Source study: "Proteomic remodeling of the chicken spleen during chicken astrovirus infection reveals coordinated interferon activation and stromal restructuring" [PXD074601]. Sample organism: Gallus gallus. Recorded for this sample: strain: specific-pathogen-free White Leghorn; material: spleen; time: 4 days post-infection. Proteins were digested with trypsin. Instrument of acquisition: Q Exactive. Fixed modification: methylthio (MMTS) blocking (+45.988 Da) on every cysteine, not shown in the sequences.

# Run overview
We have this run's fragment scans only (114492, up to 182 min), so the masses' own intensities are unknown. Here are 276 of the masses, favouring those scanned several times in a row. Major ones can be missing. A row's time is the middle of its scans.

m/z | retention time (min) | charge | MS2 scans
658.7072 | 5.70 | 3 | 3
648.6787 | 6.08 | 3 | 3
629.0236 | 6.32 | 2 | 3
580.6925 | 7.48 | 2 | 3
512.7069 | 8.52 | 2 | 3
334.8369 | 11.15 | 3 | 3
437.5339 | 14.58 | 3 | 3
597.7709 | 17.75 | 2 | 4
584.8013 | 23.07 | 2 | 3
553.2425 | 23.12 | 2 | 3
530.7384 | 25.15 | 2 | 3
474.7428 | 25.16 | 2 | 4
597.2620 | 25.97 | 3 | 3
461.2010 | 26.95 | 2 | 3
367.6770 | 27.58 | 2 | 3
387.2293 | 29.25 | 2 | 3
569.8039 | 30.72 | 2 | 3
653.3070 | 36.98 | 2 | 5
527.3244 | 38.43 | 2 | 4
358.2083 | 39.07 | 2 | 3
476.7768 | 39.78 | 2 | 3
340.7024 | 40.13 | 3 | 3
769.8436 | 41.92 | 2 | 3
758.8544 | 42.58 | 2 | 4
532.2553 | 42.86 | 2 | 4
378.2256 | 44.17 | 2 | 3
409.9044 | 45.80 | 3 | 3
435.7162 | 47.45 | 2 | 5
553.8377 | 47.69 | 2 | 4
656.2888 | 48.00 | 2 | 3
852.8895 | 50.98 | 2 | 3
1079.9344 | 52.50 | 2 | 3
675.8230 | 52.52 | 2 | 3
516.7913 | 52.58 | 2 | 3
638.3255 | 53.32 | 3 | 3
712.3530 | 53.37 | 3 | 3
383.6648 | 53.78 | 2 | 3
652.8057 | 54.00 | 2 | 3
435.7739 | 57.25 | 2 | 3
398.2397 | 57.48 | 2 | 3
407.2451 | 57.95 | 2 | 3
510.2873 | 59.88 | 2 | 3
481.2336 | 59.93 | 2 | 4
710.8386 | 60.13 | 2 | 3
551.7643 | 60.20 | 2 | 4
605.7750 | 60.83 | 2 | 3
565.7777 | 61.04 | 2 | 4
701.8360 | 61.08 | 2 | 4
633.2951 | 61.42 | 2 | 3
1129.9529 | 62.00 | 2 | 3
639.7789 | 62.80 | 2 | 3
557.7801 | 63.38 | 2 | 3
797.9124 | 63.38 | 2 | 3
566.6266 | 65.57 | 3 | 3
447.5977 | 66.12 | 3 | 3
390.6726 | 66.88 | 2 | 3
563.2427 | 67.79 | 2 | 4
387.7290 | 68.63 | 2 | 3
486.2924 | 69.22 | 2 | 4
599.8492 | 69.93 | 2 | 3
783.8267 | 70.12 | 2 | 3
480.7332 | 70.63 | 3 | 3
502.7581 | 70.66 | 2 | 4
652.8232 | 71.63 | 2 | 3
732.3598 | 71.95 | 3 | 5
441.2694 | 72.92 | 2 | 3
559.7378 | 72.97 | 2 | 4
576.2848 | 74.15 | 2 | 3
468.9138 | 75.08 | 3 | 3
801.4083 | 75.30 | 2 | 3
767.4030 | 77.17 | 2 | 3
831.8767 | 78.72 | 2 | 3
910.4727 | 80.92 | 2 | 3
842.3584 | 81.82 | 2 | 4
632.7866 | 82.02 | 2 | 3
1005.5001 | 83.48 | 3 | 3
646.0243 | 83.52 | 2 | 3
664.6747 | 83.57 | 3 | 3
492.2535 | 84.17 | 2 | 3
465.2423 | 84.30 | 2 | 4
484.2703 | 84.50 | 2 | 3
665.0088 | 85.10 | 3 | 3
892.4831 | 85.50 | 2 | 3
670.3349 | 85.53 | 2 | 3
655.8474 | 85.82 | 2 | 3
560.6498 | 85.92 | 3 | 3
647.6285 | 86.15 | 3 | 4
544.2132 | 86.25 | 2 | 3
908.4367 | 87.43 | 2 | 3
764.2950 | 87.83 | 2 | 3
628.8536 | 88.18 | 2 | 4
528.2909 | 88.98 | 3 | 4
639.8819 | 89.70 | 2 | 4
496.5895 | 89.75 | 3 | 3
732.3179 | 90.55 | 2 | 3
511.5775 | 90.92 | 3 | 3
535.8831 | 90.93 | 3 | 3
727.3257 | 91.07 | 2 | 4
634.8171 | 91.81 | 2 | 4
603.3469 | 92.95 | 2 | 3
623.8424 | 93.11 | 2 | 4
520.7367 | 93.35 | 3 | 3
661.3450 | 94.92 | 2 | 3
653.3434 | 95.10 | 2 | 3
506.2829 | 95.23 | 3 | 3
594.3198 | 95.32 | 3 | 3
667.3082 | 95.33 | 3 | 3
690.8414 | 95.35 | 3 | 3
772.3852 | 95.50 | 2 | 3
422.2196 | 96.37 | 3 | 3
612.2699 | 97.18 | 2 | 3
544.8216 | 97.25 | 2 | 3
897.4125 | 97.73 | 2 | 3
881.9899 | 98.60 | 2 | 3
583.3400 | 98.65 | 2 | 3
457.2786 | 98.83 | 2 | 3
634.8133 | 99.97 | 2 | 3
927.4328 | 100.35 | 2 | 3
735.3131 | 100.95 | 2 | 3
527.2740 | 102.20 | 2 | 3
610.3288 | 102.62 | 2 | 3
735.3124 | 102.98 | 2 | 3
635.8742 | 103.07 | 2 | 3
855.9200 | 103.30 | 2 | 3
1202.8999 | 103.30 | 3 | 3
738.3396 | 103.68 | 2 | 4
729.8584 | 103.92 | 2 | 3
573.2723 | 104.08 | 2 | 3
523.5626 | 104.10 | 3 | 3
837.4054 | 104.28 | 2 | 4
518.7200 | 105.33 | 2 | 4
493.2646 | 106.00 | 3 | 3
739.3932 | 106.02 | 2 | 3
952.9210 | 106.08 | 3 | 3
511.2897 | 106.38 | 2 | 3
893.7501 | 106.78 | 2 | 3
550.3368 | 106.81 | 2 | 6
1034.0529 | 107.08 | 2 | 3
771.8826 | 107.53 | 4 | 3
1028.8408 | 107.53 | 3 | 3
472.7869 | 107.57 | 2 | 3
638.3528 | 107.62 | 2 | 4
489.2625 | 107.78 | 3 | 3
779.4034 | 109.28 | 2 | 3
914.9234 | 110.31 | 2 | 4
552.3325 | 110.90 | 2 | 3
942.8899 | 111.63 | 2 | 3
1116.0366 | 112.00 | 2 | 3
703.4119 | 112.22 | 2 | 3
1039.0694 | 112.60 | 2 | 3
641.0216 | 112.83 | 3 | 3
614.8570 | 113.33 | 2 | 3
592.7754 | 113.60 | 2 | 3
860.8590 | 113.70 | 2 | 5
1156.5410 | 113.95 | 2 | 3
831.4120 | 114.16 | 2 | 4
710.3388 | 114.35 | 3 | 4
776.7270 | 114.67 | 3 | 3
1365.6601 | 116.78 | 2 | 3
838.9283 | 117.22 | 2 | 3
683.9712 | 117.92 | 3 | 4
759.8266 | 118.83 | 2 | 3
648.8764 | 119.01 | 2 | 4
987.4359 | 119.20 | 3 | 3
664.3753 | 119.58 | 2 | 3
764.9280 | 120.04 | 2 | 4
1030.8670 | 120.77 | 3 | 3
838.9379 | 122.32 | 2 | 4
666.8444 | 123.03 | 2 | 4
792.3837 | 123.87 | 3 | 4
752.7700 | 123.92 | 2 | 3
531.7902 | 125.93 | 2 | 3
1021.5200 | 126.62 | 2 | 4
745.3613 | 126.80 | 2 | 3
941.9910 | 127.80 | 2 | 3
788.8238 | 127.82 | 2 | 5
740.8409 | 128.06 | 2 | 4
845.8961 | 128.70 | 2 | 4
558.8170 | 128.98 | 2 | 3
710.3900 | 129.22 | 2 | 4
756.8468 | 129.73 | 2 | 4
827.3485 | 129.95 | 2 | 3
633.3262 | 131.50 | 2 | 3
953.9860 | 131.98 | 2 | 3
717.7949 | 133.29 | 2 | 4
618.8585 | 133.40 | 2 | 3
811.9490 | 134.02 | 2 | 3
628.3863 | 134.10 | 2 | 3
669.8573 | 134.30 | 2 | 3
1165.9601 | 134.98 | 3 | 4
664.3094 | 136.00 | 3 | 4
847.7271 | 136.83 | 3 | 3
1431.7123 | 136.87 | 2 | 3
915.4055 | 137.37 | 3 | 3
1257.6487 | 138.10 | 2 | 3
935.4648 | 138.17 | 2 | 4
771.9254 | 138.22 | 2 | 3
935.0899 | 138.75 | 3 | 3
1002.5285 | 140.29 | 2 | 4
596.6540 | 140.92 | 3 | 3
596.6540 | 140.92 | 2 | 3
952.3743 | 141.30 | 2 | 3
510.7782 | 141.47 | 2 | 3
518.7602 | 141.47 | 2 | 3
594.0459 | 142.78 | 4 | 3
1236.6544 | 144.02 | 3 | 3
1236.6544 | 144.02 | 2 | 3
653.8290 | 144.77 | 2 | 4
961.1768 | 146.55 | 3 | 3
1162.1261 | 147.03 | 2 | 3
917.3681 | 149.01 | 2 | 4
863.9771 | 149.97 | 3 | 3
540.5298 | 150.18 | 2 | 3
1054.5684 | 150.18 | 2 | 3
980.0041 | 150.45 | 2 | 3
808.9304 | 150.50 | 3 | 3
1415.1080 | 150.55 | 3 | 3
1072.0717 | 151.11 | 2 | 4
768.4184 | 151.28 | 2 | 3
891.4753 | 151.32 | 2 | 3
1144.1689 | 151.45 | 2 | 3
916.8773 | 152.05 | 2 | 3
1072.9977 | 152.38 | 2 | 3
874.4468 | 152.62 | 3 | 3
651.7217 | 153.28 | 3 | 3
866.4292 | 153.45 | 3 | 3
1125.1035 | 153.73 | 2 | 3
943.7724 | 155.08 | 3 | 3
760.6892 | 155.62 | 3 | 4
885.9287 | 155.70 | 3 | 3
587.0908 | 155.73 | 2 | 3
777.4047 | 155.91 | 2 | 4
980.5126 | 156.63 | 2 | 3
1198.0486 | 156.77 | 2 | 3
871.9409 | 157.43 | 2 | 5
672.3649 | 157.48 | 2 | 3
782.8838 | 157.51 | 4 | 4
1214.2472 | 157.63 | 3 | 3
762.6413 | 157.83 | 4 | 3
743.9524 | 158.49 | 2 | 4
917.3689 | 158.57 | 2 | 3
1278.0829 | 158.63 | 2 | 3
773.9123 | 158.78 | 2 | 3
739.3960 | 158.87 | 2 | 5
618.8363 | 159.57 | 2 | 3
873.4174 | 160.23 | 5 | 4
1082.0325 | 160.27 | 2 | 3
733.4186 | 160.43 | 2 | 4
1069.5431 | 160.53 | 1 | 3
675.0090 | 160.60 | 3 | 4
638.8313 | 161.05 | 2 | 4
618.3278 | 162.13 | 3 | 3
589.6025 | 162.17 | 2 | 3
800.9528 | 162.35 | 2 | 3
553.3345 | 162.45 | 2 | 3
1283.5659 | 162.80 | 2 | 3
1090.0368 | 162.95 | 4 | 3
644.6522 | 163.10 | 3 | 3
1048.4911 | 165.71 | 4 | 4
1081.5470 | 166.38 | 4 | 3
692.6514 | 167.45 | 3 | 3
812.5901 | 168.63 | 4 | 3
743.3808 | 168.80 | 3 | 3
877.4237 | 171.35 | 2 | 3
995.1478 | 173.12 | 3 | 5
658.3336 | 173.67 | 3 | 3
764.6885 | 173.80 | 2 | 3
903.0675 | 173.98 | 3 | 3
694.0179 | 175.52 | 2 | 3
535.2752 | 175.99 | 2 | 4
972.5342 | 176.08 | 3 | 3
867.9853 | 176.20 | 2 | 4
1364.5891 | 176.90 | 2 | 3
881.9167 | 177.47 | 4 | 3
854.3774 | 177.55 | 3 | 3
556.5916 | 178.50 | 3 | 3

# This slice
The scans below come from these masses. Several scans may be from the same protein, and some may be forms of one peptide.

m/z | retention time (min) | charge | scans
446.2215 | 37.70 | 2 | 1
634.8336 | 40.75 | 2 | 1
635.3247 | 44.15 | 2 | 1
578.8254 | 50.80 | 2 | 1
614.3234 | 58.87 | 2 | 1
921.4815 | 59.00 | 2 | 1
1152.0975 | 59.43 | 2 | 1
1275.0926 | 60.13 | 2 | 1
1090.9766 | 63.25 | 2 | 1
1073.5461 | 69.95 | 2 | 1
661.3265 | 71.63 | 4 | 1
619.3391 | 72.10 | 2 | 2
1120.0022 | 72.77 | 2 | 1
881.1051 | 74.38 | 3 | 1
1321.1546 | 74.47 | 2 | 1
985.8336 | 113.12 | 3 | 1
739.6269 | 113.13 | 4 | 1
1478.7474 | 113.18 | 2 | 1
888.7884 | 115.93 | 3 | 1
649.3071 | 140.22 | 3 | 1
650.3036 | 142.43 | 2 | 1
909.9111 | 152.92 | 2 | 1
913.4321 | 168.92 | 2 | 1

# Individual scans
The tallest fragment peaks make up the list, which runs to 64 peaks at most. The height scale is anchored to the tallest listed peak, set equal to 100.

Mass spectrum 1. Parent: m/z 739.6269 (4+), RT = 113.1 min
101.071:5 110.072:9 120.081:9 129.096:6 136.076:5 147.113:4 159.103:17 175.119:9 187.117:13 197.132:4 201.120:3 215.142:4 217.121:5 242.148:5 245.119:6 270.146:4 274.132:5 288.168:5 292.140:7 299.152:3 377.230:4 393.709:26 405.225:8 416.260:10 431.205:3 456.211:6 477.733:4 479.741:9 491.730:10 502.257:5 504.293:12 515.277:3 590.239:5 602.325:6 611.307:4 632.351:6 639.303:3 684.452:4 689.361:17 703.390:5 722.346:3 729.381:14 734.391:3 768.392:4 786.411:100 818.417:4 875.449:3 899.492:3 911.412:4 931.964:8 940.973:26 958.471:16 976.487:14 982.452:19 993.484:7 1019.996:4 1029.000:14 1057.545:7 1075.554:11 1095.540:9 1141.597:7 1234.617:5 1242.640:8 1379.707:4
Annotation:
y_1 +R	175.119
y_3 +QI	416.260
y_5 +AD	602.325
y_6 +S	689.361
y_7 +P	786.411
y_7(2+)	393.709
y_8 +I	899.492
y_11 +GNA	1141.597
y_12 +T	1242.640
y_13 +H	1379.707
y_17(2+)	940.973
b_3 +GPH	292.140
b_4 +L	405.225
b_5 +V	504.293
b_6 +Q	632.351
b_7 +A	703.390
b_8 +D	818.417
b_10 +GT	976.487
b_11 +V	1075.554
b_19(2+)	993.484
b_20(2+) +A	1029.000
y_17-H2O(2+)	931.964
b_3-H2O	274.132
b_10-H2O	958.471
b_10-H2O(2+)	479.741
b_11-H2O	1057.545
b_20-H2O(2+)	1019.996
a_4	377.230
internal QI	242.148
internal PFW	431.205
internal PFWAH	639.303
imm. Q	101.071
imm. H	110.072
imm. F	120.081
Top candidate: GPHLVQADGTVPFWAHTGNAIPSADQIR
Confidence: very strong, 99%
Also possible: none
From: Lectin, mannose binding 1 like (LMAN1L, Q5F3E6)

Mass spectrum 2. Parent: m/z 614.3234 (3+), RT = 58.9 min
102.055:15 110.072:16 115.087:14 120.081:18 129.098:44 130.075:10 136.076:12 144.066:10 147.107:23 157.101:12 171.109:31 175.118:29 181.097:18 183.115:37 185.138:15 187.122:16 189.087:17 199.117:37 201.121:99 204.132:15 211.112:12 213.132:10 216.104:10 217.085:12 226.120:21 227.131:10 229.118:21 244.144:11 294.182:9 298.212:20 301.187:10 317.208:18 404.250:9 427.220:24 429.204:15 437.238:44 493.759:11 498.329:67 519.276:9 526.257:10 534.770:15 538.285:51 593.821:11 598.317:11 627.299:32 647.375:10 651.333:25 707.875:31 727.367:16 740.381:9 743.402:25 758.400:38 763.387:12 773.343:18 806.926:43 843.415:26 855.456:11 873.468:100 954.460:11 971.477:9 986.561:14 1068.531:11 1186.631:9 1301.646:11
Annotation:
y_3 +KEK	404.250
y_4 +D	519.276
y_5 +K	647.375
y_7 +PE	873.468
y_7(2+)	437.238
y_8 +I	986.561
y_10 +AE	1186.631
y_10(2+)	593.821
y_11(2+) +D	651.333
y_12(2+) +L	707.875
y_13(2+) +T	758.400
y_14(2+) +P	806.926
y_14(3+)	538.285
b_2 +EV	229.118
b_4 +PT	427.220
y_7-H2O	855.456
a_1	102.055
a_2	201.121
internal PEKDK	598.317
internal PTLDAE	627.299
internal PEKDKE	727.367
Top candidate: EVPTLDAEIPEKDKEK
Confidence: very strong, 99%
Also possible: none
From: Lectin, mannose binding 1 like (LMAN1L, Q5F3E6)

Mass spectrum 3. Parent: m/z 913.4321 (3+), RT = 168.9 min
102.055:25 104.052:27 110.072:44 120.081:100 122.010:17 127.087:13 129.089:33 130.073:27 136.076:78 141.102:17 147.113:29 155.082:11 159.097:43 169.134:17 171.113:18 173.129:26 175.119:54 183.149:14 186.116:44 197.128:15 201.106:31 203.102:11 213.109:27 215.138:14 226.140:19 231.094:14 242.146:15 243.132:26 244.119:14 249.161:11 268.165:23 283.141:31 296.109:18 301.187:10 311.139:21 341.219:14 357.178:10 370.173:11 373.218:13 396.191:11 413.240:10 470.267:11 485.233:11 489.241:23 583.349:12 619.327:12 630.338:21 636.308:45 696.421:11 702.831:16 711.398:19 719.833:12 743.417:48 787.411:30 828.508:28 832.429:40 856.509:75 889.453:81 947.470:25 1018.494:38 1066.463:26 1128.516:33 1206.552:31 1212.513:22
Annotation:
y_1 +R	175.119
y_5	489.241
y_6 +F	636.308
y_8 +PV	832.429
y_9 +G	889.453
y_10 +E	1018.494
y_12 +GM	1206.552
b_2 +IG	171.113
b_3 +A	242.146
b_4 +D	357.178
b_8	711.398
b_5-H2O	396.191
imm. E	102.055
imm. M	104.052
imm. F	120.081
Top candidate: IGADGLAIWFTEEQGMEGPVFGAADR as its M+1 isotope
Confidence: weak, 50%
Also possible: IGADGLAIWFTEEQ[Deamidated]GMEGPVFGAADR (weak, 40%)
The 1 Da shift has two readings: isotope or deamidation.
From: Lectin, mannose binding 1 like (LMAN1L, Q5F3E6)

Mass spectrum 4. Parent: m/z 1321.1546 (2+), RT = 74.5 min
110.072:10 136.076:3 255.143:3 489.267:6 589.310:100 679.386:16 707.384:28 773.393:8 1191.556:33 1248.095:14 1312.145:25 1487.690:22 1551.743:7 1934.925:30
Annotation:
y_4	489.267
y_6 +HF	773.393
y_13	1551.743
y_18	1934.925
b_7	707.384
b_23(2+)	1191.556
b_24(2+) +I	1248.095
a_7	679.386
precursor-H2O(2+)	1312.145
imm. H	110.072
imm. Y	136.076
Top candidate: LISGAQHPGSAAGVYETTQHFNDIK
Confidence: strong, 90%
Also possible: none
From: Lectin, mannose binding 1 like (LMAN1L, Q5F3E6)

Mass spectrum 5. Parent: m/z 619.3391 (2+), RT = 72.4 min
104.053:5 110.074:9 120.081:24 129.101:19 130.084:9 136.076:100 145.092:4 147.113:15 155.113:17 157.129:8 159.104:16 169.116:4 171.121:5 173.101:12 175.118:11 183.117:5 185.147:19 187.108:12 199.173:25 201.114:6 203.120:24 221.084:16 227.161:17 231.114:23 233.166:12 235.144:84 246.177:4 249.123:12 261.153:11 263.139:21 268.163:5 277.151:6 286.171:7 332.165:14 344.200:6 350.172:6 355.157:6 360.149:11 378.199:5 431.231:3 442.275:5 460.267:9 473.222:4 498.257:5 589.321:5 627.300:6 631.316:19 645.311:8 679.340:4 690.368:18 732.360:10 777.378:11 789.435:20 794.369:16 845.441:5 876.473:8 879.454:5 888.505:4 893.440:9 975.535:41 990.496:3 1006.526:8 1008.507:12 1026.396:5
Annotation:
y_1 +K	147.113
y_5	589.321
y_6 +T	690.368
y_7 +V	789.435
y_8 +V	888.505
y_9 +S	975.535
b_2 +YV	263.139
b_3 +S	350.172
y_1-NH3	130.084
b_3-H2O	332.165
b_4-H2O	431.231
a_2	235.144
internal TEEI	473.222
imm. Y	136.076
Top candidate: YVSVVTEEIAK
Confidence: very strong, 99%
Also possible: none
From: Lectin, mannose binding 1 like (LMAN1L, Q5F3E6)

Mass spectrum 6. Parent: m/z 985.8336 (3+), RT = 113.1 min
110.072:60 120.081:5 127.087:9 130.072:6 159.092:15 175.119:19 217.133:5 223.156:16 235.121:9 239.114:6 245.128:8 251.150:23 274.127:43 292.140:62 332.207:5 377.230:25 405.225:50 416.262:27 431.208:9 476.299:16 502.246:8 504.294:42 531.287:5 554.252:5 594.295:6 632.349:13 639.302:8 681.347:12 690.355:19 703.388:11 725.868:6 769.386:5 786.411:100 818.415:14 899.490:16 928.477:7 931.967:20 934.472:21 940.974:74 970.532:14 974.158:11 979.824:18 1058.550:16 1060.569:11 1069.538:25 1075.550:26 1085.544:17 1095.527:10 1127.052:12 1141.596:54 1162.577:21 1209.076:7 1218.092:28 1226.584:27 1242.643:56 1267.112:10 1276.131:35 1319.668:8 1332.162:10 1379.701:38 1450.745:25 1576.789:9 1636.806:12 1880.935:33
The same neutral mass as scan 1, in a different charge state and at about the same time. The peaks in common include that scan's y_1, y_3, y_7, y_8, y_11, y_12, y_13 and y_17(2+).
Annotation:
y_1 +R	175.119
y_3 +QI	416.262
y_4 +D	531.287
y_7 +PSA	786.411
y_8 +I	899.490
y_9 +A	970.532
y_11 +GN	1141.596
y_12 +T	1242.643
y_13 +H	1379.701
y_13(2+)	690.355
y_14 +A	1450.745
y_14(2+)	725.868
y_15 +W	1636.806
y_17 +PF	1880.935
y_17(2+)	940.974
y_20(2+) +GTV	1069.538
y_21(2+) +D	1127.052
y_22(2+) +A	1162.577
y_24(2+) +VQ	1276.131
y_26(3+) +HL	934.472
b_3 +GPH	292.140
b_4 +L	405.225
b_5 +V	504.294
b_6 +Q	632.349
b_7 +A	703.388
b_8 +D	818.415
b_11 +GTV	1075.550
b_13 +PF	1319.668
b_15 +WA	1576.789
b_21(2+)	1085.544
y_7-NH3	769.386
y_13-H2O(2+)	681.347
y_17-H2O(2+)	931.967
y_23-NH3(2+)	1218.092
b_3-H2O	274.127
a_2	127.087
a_4	377.230
a_5	476.299
precursor-H2O(3+)	979.824
internal PF-CO	217.133
internal HL-CO	223.156
internal PH	235.121
internal HT	239.114
internal PF	245.128
internal HL	251.150
internal PFW	431.208
internal PFWA	502.246
internal PFWAH	639.302
imm. H	110.072
imm. F	120.081
imm. W	159.092
Top candidate: GPHLVQADGTVPFWAHTGNAIPSADQIR
Confidence: very strong, 99%
Also possible: none
From: Lectin, mannose binding 1 like (LMAN1L, Q5F3E6)

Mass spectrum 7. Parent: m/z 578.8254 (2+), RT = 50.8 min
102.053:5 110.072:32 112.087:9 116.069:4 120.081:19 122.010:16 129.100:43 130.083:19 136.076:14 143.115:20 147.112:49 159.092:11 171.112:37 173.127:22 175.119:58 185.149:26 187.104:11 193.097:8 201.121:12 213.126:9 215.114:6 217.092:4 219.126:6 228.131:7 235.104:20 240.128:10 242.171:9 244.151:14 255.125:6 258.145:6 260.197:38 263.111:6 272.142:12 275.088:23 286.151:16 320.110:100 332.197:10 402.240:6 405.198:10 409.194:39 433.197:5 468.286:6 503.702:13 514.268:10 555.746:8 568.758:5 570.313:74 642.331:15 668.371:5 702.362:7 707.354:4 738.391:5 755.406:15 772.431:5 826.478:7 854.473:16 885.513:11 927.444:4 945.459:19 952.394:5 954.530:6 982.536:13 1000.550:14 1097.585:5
Annotation:
y_1 +R	175.119
y_3 +VQ	402.240
y_6 +EQL	772.431
y_7 +I	885.513
y_8 +D	1000.550
b_4	514.268
b_5 +Q	642.331
b_6 +L	755.406
b_7 +V	854.473
b_8 +Q	982.536
y_2-NH3	286.151
b_6-NH3	738.391
a_7	826.478
precursor-NH3(2+)	570.313
imm. R-NH3	112.087
Top candidate: RDIEQLVQR
Confidence: very strong, 99%
Also possible: none
From: Lectin, mannose binding 1 like (LMAN1L, Q5F3E6)

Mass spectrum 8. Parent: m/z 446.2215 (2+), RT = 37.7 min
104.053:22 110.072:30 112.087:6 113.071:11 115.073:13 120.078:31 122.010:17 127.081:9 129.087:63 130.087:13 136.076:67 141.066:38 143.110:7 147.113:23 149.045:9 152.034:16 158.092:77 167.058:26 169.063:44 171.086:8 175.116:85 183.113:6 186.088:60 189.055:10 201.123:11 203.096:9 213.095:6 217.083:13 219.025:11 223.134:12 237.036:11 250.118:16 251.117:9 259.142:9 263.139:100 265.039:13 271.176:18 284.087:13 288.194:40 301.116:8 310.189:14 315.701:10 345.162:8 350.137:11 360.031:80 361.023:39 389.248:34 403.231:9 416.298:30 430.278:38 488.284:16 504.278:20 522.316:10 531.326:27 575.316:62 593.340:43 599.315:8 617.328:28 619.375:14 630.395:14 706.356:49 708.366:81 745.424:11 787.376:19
Annotation:
y_1 +R	175.116
y_3 +TL	389.248
y_4 +D	504.278
y_5 +A	575.316
y_6 +M	706.356
b_2 +NA	186.088
y_2-NH3	271.176
b_2-NH3	169.063
a_2	158.092
imm. M	104.053
imm. R-NH3	112.087
Top candidate: NAMADTLR
Confidence: very strong, 99%
Also possible: none
From: Lectin, mannose binding 1 like (LMAN1L, Q5F3E6)

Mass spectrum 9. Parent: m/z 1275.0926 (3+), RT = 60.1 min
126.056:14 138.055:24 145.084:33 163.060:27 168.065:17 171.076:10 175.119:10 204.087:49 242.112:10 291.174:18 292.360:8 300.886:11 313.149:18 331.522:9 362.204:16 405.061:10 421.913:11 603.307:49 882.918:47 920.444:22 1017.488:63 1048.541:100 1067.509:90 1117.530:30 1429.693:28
Annotation: -
Top candidate: unknown

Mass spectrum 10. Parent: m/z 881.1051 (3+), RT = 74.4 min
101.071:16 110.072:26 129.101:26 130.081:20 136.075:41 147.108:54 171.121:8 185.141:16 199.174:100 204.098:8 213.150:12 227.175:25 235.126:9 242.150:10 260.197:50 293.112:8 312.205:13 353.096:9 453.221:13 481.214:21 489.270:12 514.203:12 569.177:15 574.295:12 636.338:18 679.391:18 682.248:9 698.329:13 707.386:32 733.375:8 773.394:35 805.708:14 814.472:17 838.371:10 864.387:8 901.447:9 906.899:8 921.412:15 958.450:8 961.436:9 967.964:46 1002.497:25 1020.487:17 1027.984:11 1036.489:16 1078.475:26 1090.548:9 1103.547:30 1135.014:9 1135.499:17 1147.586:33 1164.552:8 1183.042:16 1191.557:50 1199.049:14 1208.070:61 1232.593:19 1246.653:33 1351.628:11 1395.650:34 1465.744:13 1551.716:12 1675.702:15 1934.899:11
Same neutral mass as scan 4, in a different charge state and at about the same time. Shared peaks include that scan's b_7, b_23(2+), y_4, y_6 and y_18.
Annotation:
y_2 +IK	260.197
y_4 +ND	489.270
y_5 +F	636.338
y_6 +H	773.394
y_7 +Q	901.447
y_8 +T	1002.497
y_9 +T	1103.547
y_10 +E	1232.593
y_11 +Y	1395.650
y_11(2+)	698.329
y_18	1934.899
y_18(2+)	967.964
y_19(2+) +H	1036.489
y_22(2+) +GAQ	1164.552
y_23(2+) +S	1208.070
b_2 +LI	227.175
b_7	707.386
b_12	1090.548
b_13 +G	1147.586
b_13(2+)	574.295
b_14 +V	1246.653
b_23(2+)	1191.557
y_1-H2O	129.101
y_19-NH3(2+)	1027.984
y_23-H2O(2+)	1199.049
b_23-NH3(2+)	1183.042
a_7	679.391
internal YE	293.112
internal HFND	514.203
imm. Q	101.071
imm. H	110.072
imm. Y	136.075
Top candidate: LISGAQHPGSAAGVYETTQHFNDIK
Confidence: very strong, 99%
Also possible: none
From: Lectin, mannose binding 1 like (LMAN1L, Q5F3E6)

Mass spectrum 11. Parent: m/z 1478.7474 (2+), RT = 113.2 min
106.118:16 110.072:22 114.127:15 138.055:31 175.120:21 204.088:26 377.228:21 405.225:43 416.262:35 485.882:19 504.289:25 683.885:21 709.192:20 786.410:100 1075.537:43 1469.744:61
Annotation:
y_1 +R	175.120
y_3 +QI	416.262
y_7	786.410
b_4	405.225
b_5 +V	504.289
b_11	1075.537
a_4	377.228
precursor-NH3(2+)	1469.744
imm. H	110.072
Top candidate: GPHLVQADGTVPFWAHTGNAIPSADQIR as its M+1 isotope
Confidence: weak, 60%
Also possible: none
From: Lectin, mannose binding 1 like (LMAN1L, Q5F3E6), if the peptide is right

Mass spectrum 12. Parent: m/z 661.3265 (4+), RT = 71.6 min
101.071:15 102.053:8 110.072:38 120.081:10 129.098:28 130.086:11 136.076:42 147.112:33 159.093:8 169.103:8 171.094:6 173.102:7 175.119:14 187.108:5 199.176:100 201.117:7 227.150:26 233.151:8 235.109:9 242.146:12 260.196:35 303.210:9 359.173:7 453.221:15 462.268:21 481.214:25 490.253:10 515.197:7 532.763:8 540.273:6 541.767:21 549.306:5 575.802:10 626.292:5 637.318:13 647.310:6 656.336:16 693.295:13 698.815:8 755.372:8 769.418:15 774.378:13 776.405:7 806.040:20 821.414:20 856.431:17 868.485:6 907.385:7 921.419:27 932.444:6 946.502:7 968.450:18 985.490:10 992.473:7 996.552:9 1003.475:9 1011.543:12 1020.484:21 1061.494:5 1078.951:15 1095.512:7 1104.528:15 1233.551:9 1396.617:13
Compared with scan 10, the neutral mass is about 0.98 Da heavier. Recurring here: that scan's y_2. Moved by the same mass: that scan's y_4 to 490.253, y_5 to 637.318, y_6 to 774.378, y_8 to 1003.475, y_9 to 1104.528.
Annotation:
y_1 +K	147.112
y_2 +I	260.196
y_4 +N[Deamidated]D	490.253
y_5 +F	637.318
y_6 +H	774.378
y_8 +TQ	1003.475
y_9 +T	1104.528
y_10 +E	1233.551
y_11 +Y	1396.617
y_11(2+)	698.815
y_18(2+)	968.450
y_23(3+)	806.040
y_1-NH3	130.086
y_8-H2O	985.490
a_2	199.176
imm. Q	101.071
imm. E	102.053
imm. H	110.072
imm. F	120.081
imm. Y	136.076
Top candidate: LISGAQHPGSAAGVYETTQHFN[Deamidated]DIK
Confidence: strong, 85%
Also possible: none
From: Lectin, mannose binding 1 like (LMAN1L, Q5F3E6)

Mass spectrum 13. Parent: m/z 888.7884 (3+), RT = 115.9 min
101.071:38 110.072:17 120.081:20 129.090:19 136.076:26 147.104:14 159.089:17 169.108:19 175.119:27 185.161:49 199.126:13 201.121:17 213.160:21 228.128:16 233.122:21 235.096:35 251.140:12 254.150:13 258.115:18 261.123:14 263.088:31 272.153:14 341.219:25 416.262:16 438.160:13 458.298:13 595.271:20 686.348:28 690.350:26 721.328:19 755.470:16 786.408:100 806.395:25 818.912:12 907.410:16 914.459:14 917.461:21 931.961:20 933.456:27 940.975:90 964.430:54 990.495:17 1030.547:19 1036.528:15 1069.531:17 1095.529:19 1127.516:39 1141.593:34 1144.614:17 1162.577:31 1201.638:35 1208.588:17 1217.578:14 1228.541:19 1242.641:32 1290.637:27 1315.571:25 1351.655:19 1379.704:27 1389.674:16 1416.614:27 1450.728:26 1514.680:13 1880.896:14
Relative to scan 1, this peptide measures about 291.14 Da lighter. The peaks in common include that scan's y_1, y_3, y_7, y_11, y_12, y_13 and y_17(2+). Shifted by that mass: scan 1's b_5 to 213.160 (b_2 here), b_6 to 341.219 (b_3 here).
Annotation:
y_1 +R	175.119
y_3 +QI	416.262
y_7	786.408
y_11	1141.593
y_12 +T	1242.641
y_13 +H	1379.704
y_13(2+)	690.350
y_14 +A	1450.728
y_15(2+) +W	818.912
y_17(2+) +PF	940.975
y_18(2+) +V	990.495
y_20(2+) +GT	1069.531
y_22(2+) +AD	1162.577
b_2 +LV	213.160
b_3 +Q	341.219
y_17-H2O(2+)	931.961
imm. Q	101.071
imm. H	110.072
imm. F	120.081
imm. W	159.089
Top candidate: LVQADGTVPFWAHTGNAIPSADQIR
Confidence: very strong, 99%
Also possible: none
From: Lectin, mannose binding 1 like (LMAN1L, Q5F3E6)

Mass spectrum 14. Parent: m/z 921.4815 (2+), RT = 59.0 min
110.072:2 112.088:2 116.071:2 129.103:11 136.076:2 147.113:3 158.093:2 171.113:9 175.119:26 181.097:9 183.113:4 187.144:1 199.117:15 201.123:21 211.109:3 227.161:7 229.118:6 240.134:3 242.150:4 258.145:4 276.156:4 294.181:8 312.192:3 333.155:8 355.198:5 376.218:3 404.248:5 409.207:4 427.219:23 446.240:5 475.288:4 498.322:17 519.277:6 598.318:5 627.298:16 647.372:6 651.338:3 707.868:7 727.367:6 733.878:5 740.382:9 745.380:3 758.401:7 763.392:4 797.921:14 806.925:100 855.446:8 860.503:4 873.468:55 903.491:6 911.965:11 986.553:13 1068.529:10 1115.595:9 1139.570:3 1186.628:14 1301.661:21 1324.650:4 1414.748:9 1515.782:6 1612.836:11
Annotation:
y_1 +K	147.113
y_2 +E	276.156
y_3 +K	404.248
y_4 +D	519.277
y_5 +K	647.372
y_7 +PE	873.468
y_8 +I	986.553
y_9 +E	1115.595
y_10 +A	1186.628
y_11 +D	1301.661
y_11(2+)	651.338
y_12 +L	1414.748
y_12(2+)	707.868
y_13 +T	1515.782
y_13(2+)	758.401
y_14 +P	1612.836
y_14(2+)	806.925
b_2 +EV	229.118
b_4 +PT	427.219
y_1-H2O	129.103
y_2-H2O	258.145
y_14-H2O(2+)	797.921
b_2-H2O	211.109
b_4-H2O	409.207
a_2	201.123
precursor-H2O(2+)	911.965
internal PTL-H2O	294.181
internal PTL	312.192
internal PEK	355.198
internal PEKDK	598.318
internal PTLDAE	627.298
internal PEKDKE	727.367
Top candidate: EVPTLDAEIPEKDKEK as its M+1 isotope
Confidence: very strong, 99%
Also possible: none
From: Lectin, mannose binding 1 like (LMAN1L, Q5F3E6)

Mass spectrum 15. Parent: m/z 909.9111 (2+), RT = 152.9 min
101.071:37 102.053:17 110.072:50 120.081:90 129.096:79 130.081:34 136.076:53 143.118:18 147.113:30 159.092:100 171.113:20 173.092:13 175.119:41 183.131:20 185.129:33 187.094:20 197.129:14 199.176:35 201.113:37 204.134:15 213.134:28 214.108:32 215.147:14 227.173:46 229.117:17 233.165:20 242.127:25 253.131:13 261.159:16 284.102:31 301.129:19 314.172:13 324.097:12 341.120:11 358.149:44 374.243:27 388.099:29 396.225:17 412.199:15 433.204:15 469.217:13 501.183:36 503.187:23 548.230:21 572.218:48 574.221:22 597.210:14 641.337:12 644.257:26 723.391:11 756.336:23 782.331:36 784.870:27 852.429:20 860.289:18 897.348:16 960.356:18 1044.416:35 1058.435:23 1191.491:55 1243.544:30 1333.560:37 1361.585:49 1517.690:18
Annotation:
y_1 +K	147.113
y_2 +G	204.134
y_4 +ND	433.204
y_5 +D	548.230
y_7 +SF	782.331
y_9 +FD	1044.416
y_10 +F	1191.491
y_14	1517.690
b_2 +WN	301.129
b_3 +G	358.149
b_2-NH3	284.102
b_3-NH3	341.120
imm. F	120.081
imm. W	159.092
Top candidate: WNGVGIFFDSFDNDGK as its M+1 isotope
Confidence: very strong, 99%
Also possible: none
From: Lectin, mannose binding 1 like (LMAN1L, Q5F3E6)

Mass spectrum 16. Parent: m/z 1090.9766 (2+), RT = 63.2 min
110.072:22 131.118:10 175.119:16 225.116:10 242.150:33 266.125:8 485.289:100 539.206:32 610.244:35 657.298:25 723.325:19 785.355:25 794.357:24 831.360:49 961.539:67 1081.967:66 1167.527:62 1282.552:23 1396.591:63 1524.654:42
Annotation:
y_1 +R	175.119
y_4 +SCQ	539.206
y_5 +A	610.244
y_6 +L	723.325
y_7 +A	794.357
y_11	1167.527
y_12 +D	1282.552
y_13 +N	1396.591
y_14 +Q	1524.654
y_15(2+) +H	831.360
b_2 +LQ	242.150
b_5 +YDH	657.298
b_6 +Q	785.355
precursor-H2O(2+)	1081.967
internal HQ	266.125
imm. H	110.072
Top candidate: LQYDHQNDGSTQALASCQR
Confidence: very strong, 99%
Also possible: none
From: Lectin, mannose binding 1 like (LMAN1L, Q5F3E6)

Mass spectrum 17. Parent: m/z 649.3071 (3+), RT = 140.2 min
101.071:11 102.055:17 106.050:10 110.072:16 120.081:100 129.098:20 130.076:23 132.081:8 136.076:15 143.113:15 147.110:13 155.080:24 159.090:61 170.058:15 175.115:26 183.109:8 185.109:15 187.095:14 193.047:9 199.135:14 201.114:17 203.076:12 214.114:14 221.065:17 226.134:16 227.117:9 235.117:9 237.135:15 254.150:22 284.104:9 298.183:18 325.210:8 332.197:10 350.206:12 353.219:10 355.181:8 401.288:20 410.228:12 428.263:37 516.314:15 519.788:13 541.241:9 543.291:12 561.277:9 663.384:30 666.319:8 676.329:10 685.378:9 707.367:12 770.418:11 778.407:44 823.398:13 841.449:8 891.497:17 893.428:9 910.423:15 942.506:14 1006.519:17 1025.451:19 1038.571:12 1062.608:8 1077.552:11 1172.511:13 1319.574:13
Annotation:
y_1 +K	147.110
y_6	676.329
y_7 +F	823.398
y_8 +S	910.423
y_9 +D	1025.451
y_10 +F	1172.511
y_11 +F	1319.574
y_5-H2O	543.291
b_2-NH3	284.104
imm. F	120.081
imm. W	159.090
Top candidate: WNGVGIFFDSFDNDGKK
Confidence: strong, 90%
Also possible: none
From: Lectin, mannose binding 1 like (LMAN1L, Q5F3E6)

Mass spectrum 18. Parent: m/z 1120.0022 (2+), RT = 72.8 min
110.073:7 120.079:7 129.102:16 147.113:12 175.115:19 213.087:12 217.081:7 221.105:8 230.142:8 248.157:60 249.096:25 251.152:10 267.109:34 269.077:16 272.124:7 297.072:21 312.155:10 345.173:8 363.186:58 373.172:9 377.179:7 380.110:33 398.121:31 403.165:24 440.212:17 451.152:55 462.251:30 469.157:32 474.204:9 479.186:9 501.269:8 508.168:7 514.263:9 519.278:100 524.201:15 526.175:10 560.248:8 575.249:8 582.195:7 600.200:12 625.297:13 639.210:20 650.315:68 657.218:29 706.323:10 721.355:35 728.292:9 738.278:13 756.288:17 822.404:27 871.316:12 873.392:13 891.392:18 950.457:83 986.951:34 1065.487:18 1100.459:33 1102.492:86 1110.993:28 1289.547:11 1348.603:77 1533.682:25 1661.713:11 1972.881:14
Annotation:
y_3 +SDR	377.179
y_8	950.457
y_9 +D	1065.487
y_12 +PAD	1348.603
y_15 +QGQ	1661.713
y_18 +PDV	1972.881
y_18(2+)	986.951
b_2 +EH	267.109
b_4 +PD	479.186
b_6 +VQ	706.323
b_8 +GQ	891.392
b_12	1289.547
b_14 +PF	1533.682
b_2-H2O	249.096
b_5-H2O	560.248
b_8-H2O	873.392
precursor-H2O(2+)	1110.993
internal PDV	312.155
internal PDVQ	440.212
internal PDVQGQ	625.297
imm. H	110.073
imm. F	120.079
Top candidate: EHPDVQGQPADDPFETVSDR
Confidence: strong, 90%
Also possible: none
From: Lectin, mannose binding 1 like (LMAN1L, Q5F3E6)

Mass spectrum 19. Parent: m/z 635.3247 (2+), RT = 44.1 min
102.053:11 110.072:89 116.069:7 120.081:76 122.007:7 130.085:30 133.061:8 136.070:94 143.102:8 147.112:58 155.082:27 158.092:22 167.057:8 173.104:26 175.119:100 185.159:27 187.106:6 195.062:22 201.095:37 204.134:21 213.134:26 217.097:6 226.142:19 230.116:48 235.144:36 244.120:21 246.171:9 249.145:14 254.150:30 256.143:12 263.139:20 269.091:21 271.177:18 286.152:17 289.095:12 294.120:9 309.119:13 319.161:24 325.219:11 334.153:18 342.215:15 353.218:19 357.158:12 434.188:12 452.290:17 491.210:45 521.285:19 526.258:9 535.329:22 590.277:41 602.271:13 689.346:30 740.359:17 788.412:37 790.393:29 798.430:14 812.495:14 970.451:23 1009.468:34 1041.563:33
Annotation:
y_1 +K	147.112
y_2 +G	204.134
y_3 +D	319.161
y_4 +N[Deamidated]	434.188
y_5 +G	491.210
y_6 +V	590.277
y_7 +V	689.346
y_8 +V	788.412
y_11 +PGV	1041.563
y_11(2+)	521.285
y_1-NH3	130.085
y_2-NH3	187.106
b_3-NH3	309.119
internal PGV	254.150
internal PGVV	353.218
Top candidate: NNPGVVVVGN[Deamidated]DGK
Confidence: very strong, 99%
Also possible: none
From: Lectin, mannose binding 1 like (LMAN1L, Q5F3E6)

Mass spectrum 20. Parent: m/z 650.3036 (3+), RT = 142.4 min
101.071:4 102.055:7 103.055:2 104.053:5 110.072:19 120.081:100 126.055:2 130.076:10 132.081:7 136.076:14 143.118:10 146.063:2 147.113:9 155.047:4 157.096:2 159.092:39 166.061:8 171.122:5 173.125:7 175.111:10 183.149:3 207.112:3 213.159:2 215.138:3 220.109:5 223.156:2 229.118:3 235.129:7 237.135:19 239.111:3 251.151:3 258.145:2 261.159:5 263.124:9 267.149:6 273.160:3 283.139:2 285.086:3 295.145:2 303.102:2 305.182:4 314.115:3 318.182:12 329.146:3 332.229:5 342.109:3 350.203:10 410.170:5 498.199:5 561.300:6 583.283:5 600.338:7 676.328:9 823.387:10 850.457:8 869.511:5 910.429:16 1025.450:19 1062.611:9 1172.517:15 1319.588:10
Annotation:
y_1 +K	147.113
y_3 +GK	332.229
y_5 +ND	561.300
y_6 +D	676.328
y_7 +F	823.387
y_8 +S	910.429
y_9 +D	1025.450
y_10 +F	1172.517
y_11 +F	1319.588
b_2-NH3	285.086
b_3-NH3	342.109
b_5-NH3	498.199
internal GV	157.096
internal IF	261.159
internal FF-CO	267.149
internal FF	295.145
internal GIF	318.182
internal N[Deamidated]GVG	329.146
internal FFD	410.170
imm. F	120.081
imm. W	159.092
Top candidate: WN[Deamidated]GVGIFFDSFDNDGKK as its M+2 isotope
Confidence: strong, 90%
Also possible: none
From: Lectin, mannose binding 1 like (LMAN1L, Q5F3E6)

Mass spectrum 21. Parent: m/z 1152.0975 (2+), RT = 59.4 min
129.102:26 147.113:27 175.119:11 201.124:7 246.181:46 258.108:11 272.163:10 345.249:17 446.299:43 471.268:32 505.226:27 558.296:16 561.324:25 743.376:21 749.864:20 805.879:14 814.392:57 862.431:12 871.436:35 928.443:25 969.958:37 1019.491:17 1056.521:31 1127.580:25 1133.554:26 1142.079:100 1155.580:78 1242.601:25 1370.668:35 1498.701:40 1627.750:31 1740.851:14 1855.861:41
Annotation:
y_1 +K	147.113
y_2 +V	246.181
y_3 +V	345.249
y_4 +T	446.299
y_5 +D	561.324
b_5	471.268
b_6 +S	558.296
b_8 +GQ	743.376
b_9 +Q	871.436
b_10 +G	928.443
b_11 +Q	1056.521
b_12 +V	1155.580
b_13 +S	1242.601
b_14 +Q	1370.668
b_15(2+) +Q	749.864
b_16 +E	1627.750
b_16(2+)	814.392
b_17 +I	1740.851
b_18 +D	1855.861
y_1-H2O	129.102
b_16-NH3(2+)	805.879
b_17-NH3(2+)	862.431
b_19-H2O(2+)	969.958
b_20-H2O(2+)	1019.491
a_12	1127.580
precursor-H2O(2+)	1142.079
internal TV	201.124
internal QE	258.108
Top candidate: RGSAVSGQQGQVSQQEIDTVVK as its M+2 isotope
Confidence: very strong, 99%
Also possible: none
From: Lectin, mannose binding 1 like (LMAN1L, Q5F3E6)

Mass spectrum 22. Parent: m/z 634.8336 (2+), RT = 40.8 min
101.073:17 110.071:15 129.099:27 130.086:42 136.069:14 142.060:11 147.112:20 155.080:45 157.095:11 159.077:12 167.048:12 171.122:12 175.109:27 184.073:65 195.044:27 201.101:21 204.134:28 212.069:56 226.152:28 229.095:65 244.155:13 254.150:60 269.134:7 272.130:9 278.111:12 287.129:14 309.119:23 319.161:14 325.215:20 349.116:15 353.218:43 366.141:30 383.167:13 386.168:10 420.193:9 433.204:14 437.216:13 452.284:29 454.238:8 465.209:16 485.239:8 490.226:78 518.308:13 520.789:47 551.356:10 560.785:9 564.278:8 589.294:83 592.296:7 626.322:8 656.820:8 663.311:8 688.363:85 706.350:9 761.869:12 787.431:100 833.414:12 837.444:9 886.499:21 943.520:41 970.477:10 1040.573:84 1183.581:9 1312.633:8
Relative to scan 19, the neutral mass is about 0.98 Da lighter. Recurring here: that scan's y_1, y_2 and y_3. Shifted by that mass: that scan's y_4 to 433.204, y_5 to 490.226, y_6 to 589.294, y_7 to 688.363, y_8 to 787.431.
Annotation:
y_1 +K	147.112
y_2 +G	204.134
y_3 +D	319.161
y_4 +N	433.204
y_5 +G	490.226
y_6 +V	589.294
y_7 +V	688.363
y_8 +V	787.431
y_9 +V	886.499
y_10 +G	943.520
y_11 +P	1040.573
y_11(2+)	520.789
b_2 +NN	229.095
b_4 +PG	383.167
y_1-NH3	130.086
b_2-NH3	212.069
b_3-NH3	309.119
b_4-NH3	366.141
b_5-NH3	465.209
b_6-NH3	564.278
a_2	201.101
precursor-NH3(2+)	626.322
internal PG	155.080
internal PGV	254.150
internal PGVV	353.218
internal VGND	386.168
internal PGVVV	452.284
internal PGVVVV	551.356
Top candidate: NNPGVVVVGNDGK
Confidence: very strong, 99%
Also possible: none
From: Lectin, mannose binding 1 like (LMAN1L, Q5F3E6)
Probable co-eluting peptide: TTSAQVEGGVHGLHSYEK, charge 3, m/z 633.98; its peaks: y_5 663.311, y_7 833.414, y_8 970.477, y_11 1183.581, y_12 1312.633

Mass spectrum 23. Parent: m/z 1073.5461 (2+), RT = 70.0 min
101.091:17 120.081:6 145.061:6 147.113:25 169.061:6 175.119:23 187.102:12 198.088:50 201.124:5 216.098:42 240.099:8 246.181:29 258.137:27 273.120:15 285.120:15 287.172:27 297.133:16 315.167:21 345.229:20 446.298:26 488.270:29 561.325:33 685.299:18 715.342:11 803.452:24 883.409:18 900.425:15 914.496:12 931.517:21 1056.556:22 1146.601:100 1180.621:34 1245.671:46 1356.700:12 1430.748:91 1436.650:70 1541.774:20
Annotation:
y_1 +K	147.113
y_2 +V	246.181
y_4 +TV	446.298
y_5 +D	561.325
y_7 +EI	803.452
y_8 +Q	931.517
y_10 +SQ	1146.601
y_11 +V	1245.671
y_13 +GQ	1430.748
b_2 +GS	145.061
b_3 +A	216.098
b_4 +V	315.167
b_8	715.342
b_10 +GQ	900.425
y_12-NH3	1356.700
y_14-NH3	1541.774
b_3-H2O	198.088
a_4	287.172
internal TV	201.124
internal SGQ	273.120
Top candidate: GSAVSGQQGQVSQQEIDTVVK as its M+1 isotope
Confidence: very strong, 99%
Also possible: none
From: Lectin, mannose binding 1 like (LMAN1L, Q5F3E6)

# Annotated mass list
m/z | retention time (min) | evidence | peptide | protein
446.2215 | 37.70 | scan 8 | NAMADTLR | LMAN1L
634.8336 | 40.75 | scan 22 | NNPGVVVVGNDGK | LMAN1L
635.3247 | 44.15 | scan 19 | NNPGVVVVGN[Deamidated]DGK | LMAN1L
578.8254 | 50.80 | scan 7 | RDIEQLVQR | LMAN1L
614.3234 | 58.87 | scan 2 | EVPTLDAEIPEKDKEK | LMAN1L
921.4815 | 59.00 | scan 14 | EVPTLDAEIPEKDKEK as its M+1 isotope | LMAN1L
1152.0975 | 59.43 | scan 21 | RGSAVSGQQGQVSQQEIDTVVK as its M+2 isotope | LMAN1L
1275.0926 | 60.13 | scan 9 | unlabelled | -
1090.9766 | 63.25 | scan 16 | LQYDHQNDGSTQALASCQR | LMAN1L
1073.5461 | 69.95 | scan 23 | GSAVSGQQGQVSQQEIDTVVK as its M+1 isotope | LMAN1L
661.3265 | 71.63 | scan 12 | LISGAQHPGSAAGVYETTQHFN[Deamidated]DIK | LMAN1L
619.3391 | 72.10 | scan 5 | YVSVVTEEIAK | LMAN1L
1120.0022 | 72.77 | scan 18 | EHPDVQGQPADDPFETVSDR | LMAN1L
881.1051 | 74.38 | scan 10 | LISGAQHPGSAAGVYETTQHFNDIK | LMAN1L
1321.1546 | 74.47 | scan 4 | LISGAQHPGSAAGVYETTQHFNDIK | LMAN1L
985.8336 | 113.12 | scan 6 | GPHLVQADGTVPFWAHTGNAIPSADQIR | LMAN1L
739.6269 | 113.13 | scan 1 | GPHLVQADGTVPFWAHTGNAIPSADQIR | LMAN1L
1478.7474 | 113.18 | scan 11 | GPHLVQADGTVPFWAHTGNAIPSADQIR as its M+1 isotope (uncertain) | LMAN1L, if the peptide is right
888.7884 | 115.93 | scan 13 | LVQADGTVPFWAHTGNAIPSADQIR | LMAN1L
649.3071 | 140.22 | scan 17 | WNGVGIFFDSFDNDGKK | LMAN1L
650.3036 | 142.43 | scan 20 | WN[Deamidated]GVGIFFDSFDNDGKK as its M+2 isotope | LMAN1L
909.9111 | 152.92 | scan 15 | WNGVGIFFDSFDNDGK as its M+1 isotope | LMAN1L
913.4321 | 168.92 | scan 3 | IGADGLAIWFTEEQGMEGPVFGAADR as its M+1 isotope (uncertain) | LMAN1L

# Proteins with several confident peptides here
- Scans 1, 2, 3, 4, 5, 6, 7, 8, 10, 12, 13, 14, 15, 16, 17, 18, 19, 20, 21, 22 and 23: 15 peptides of Lectin, mannose binding 1 like (LMAN1L, Q5F3E6). These scans cover residues 47-74, 111-185, 266-281, 303-322, 355-387, 401-433 and 441-449 of its 503 residues. Scan 11 may belong here too.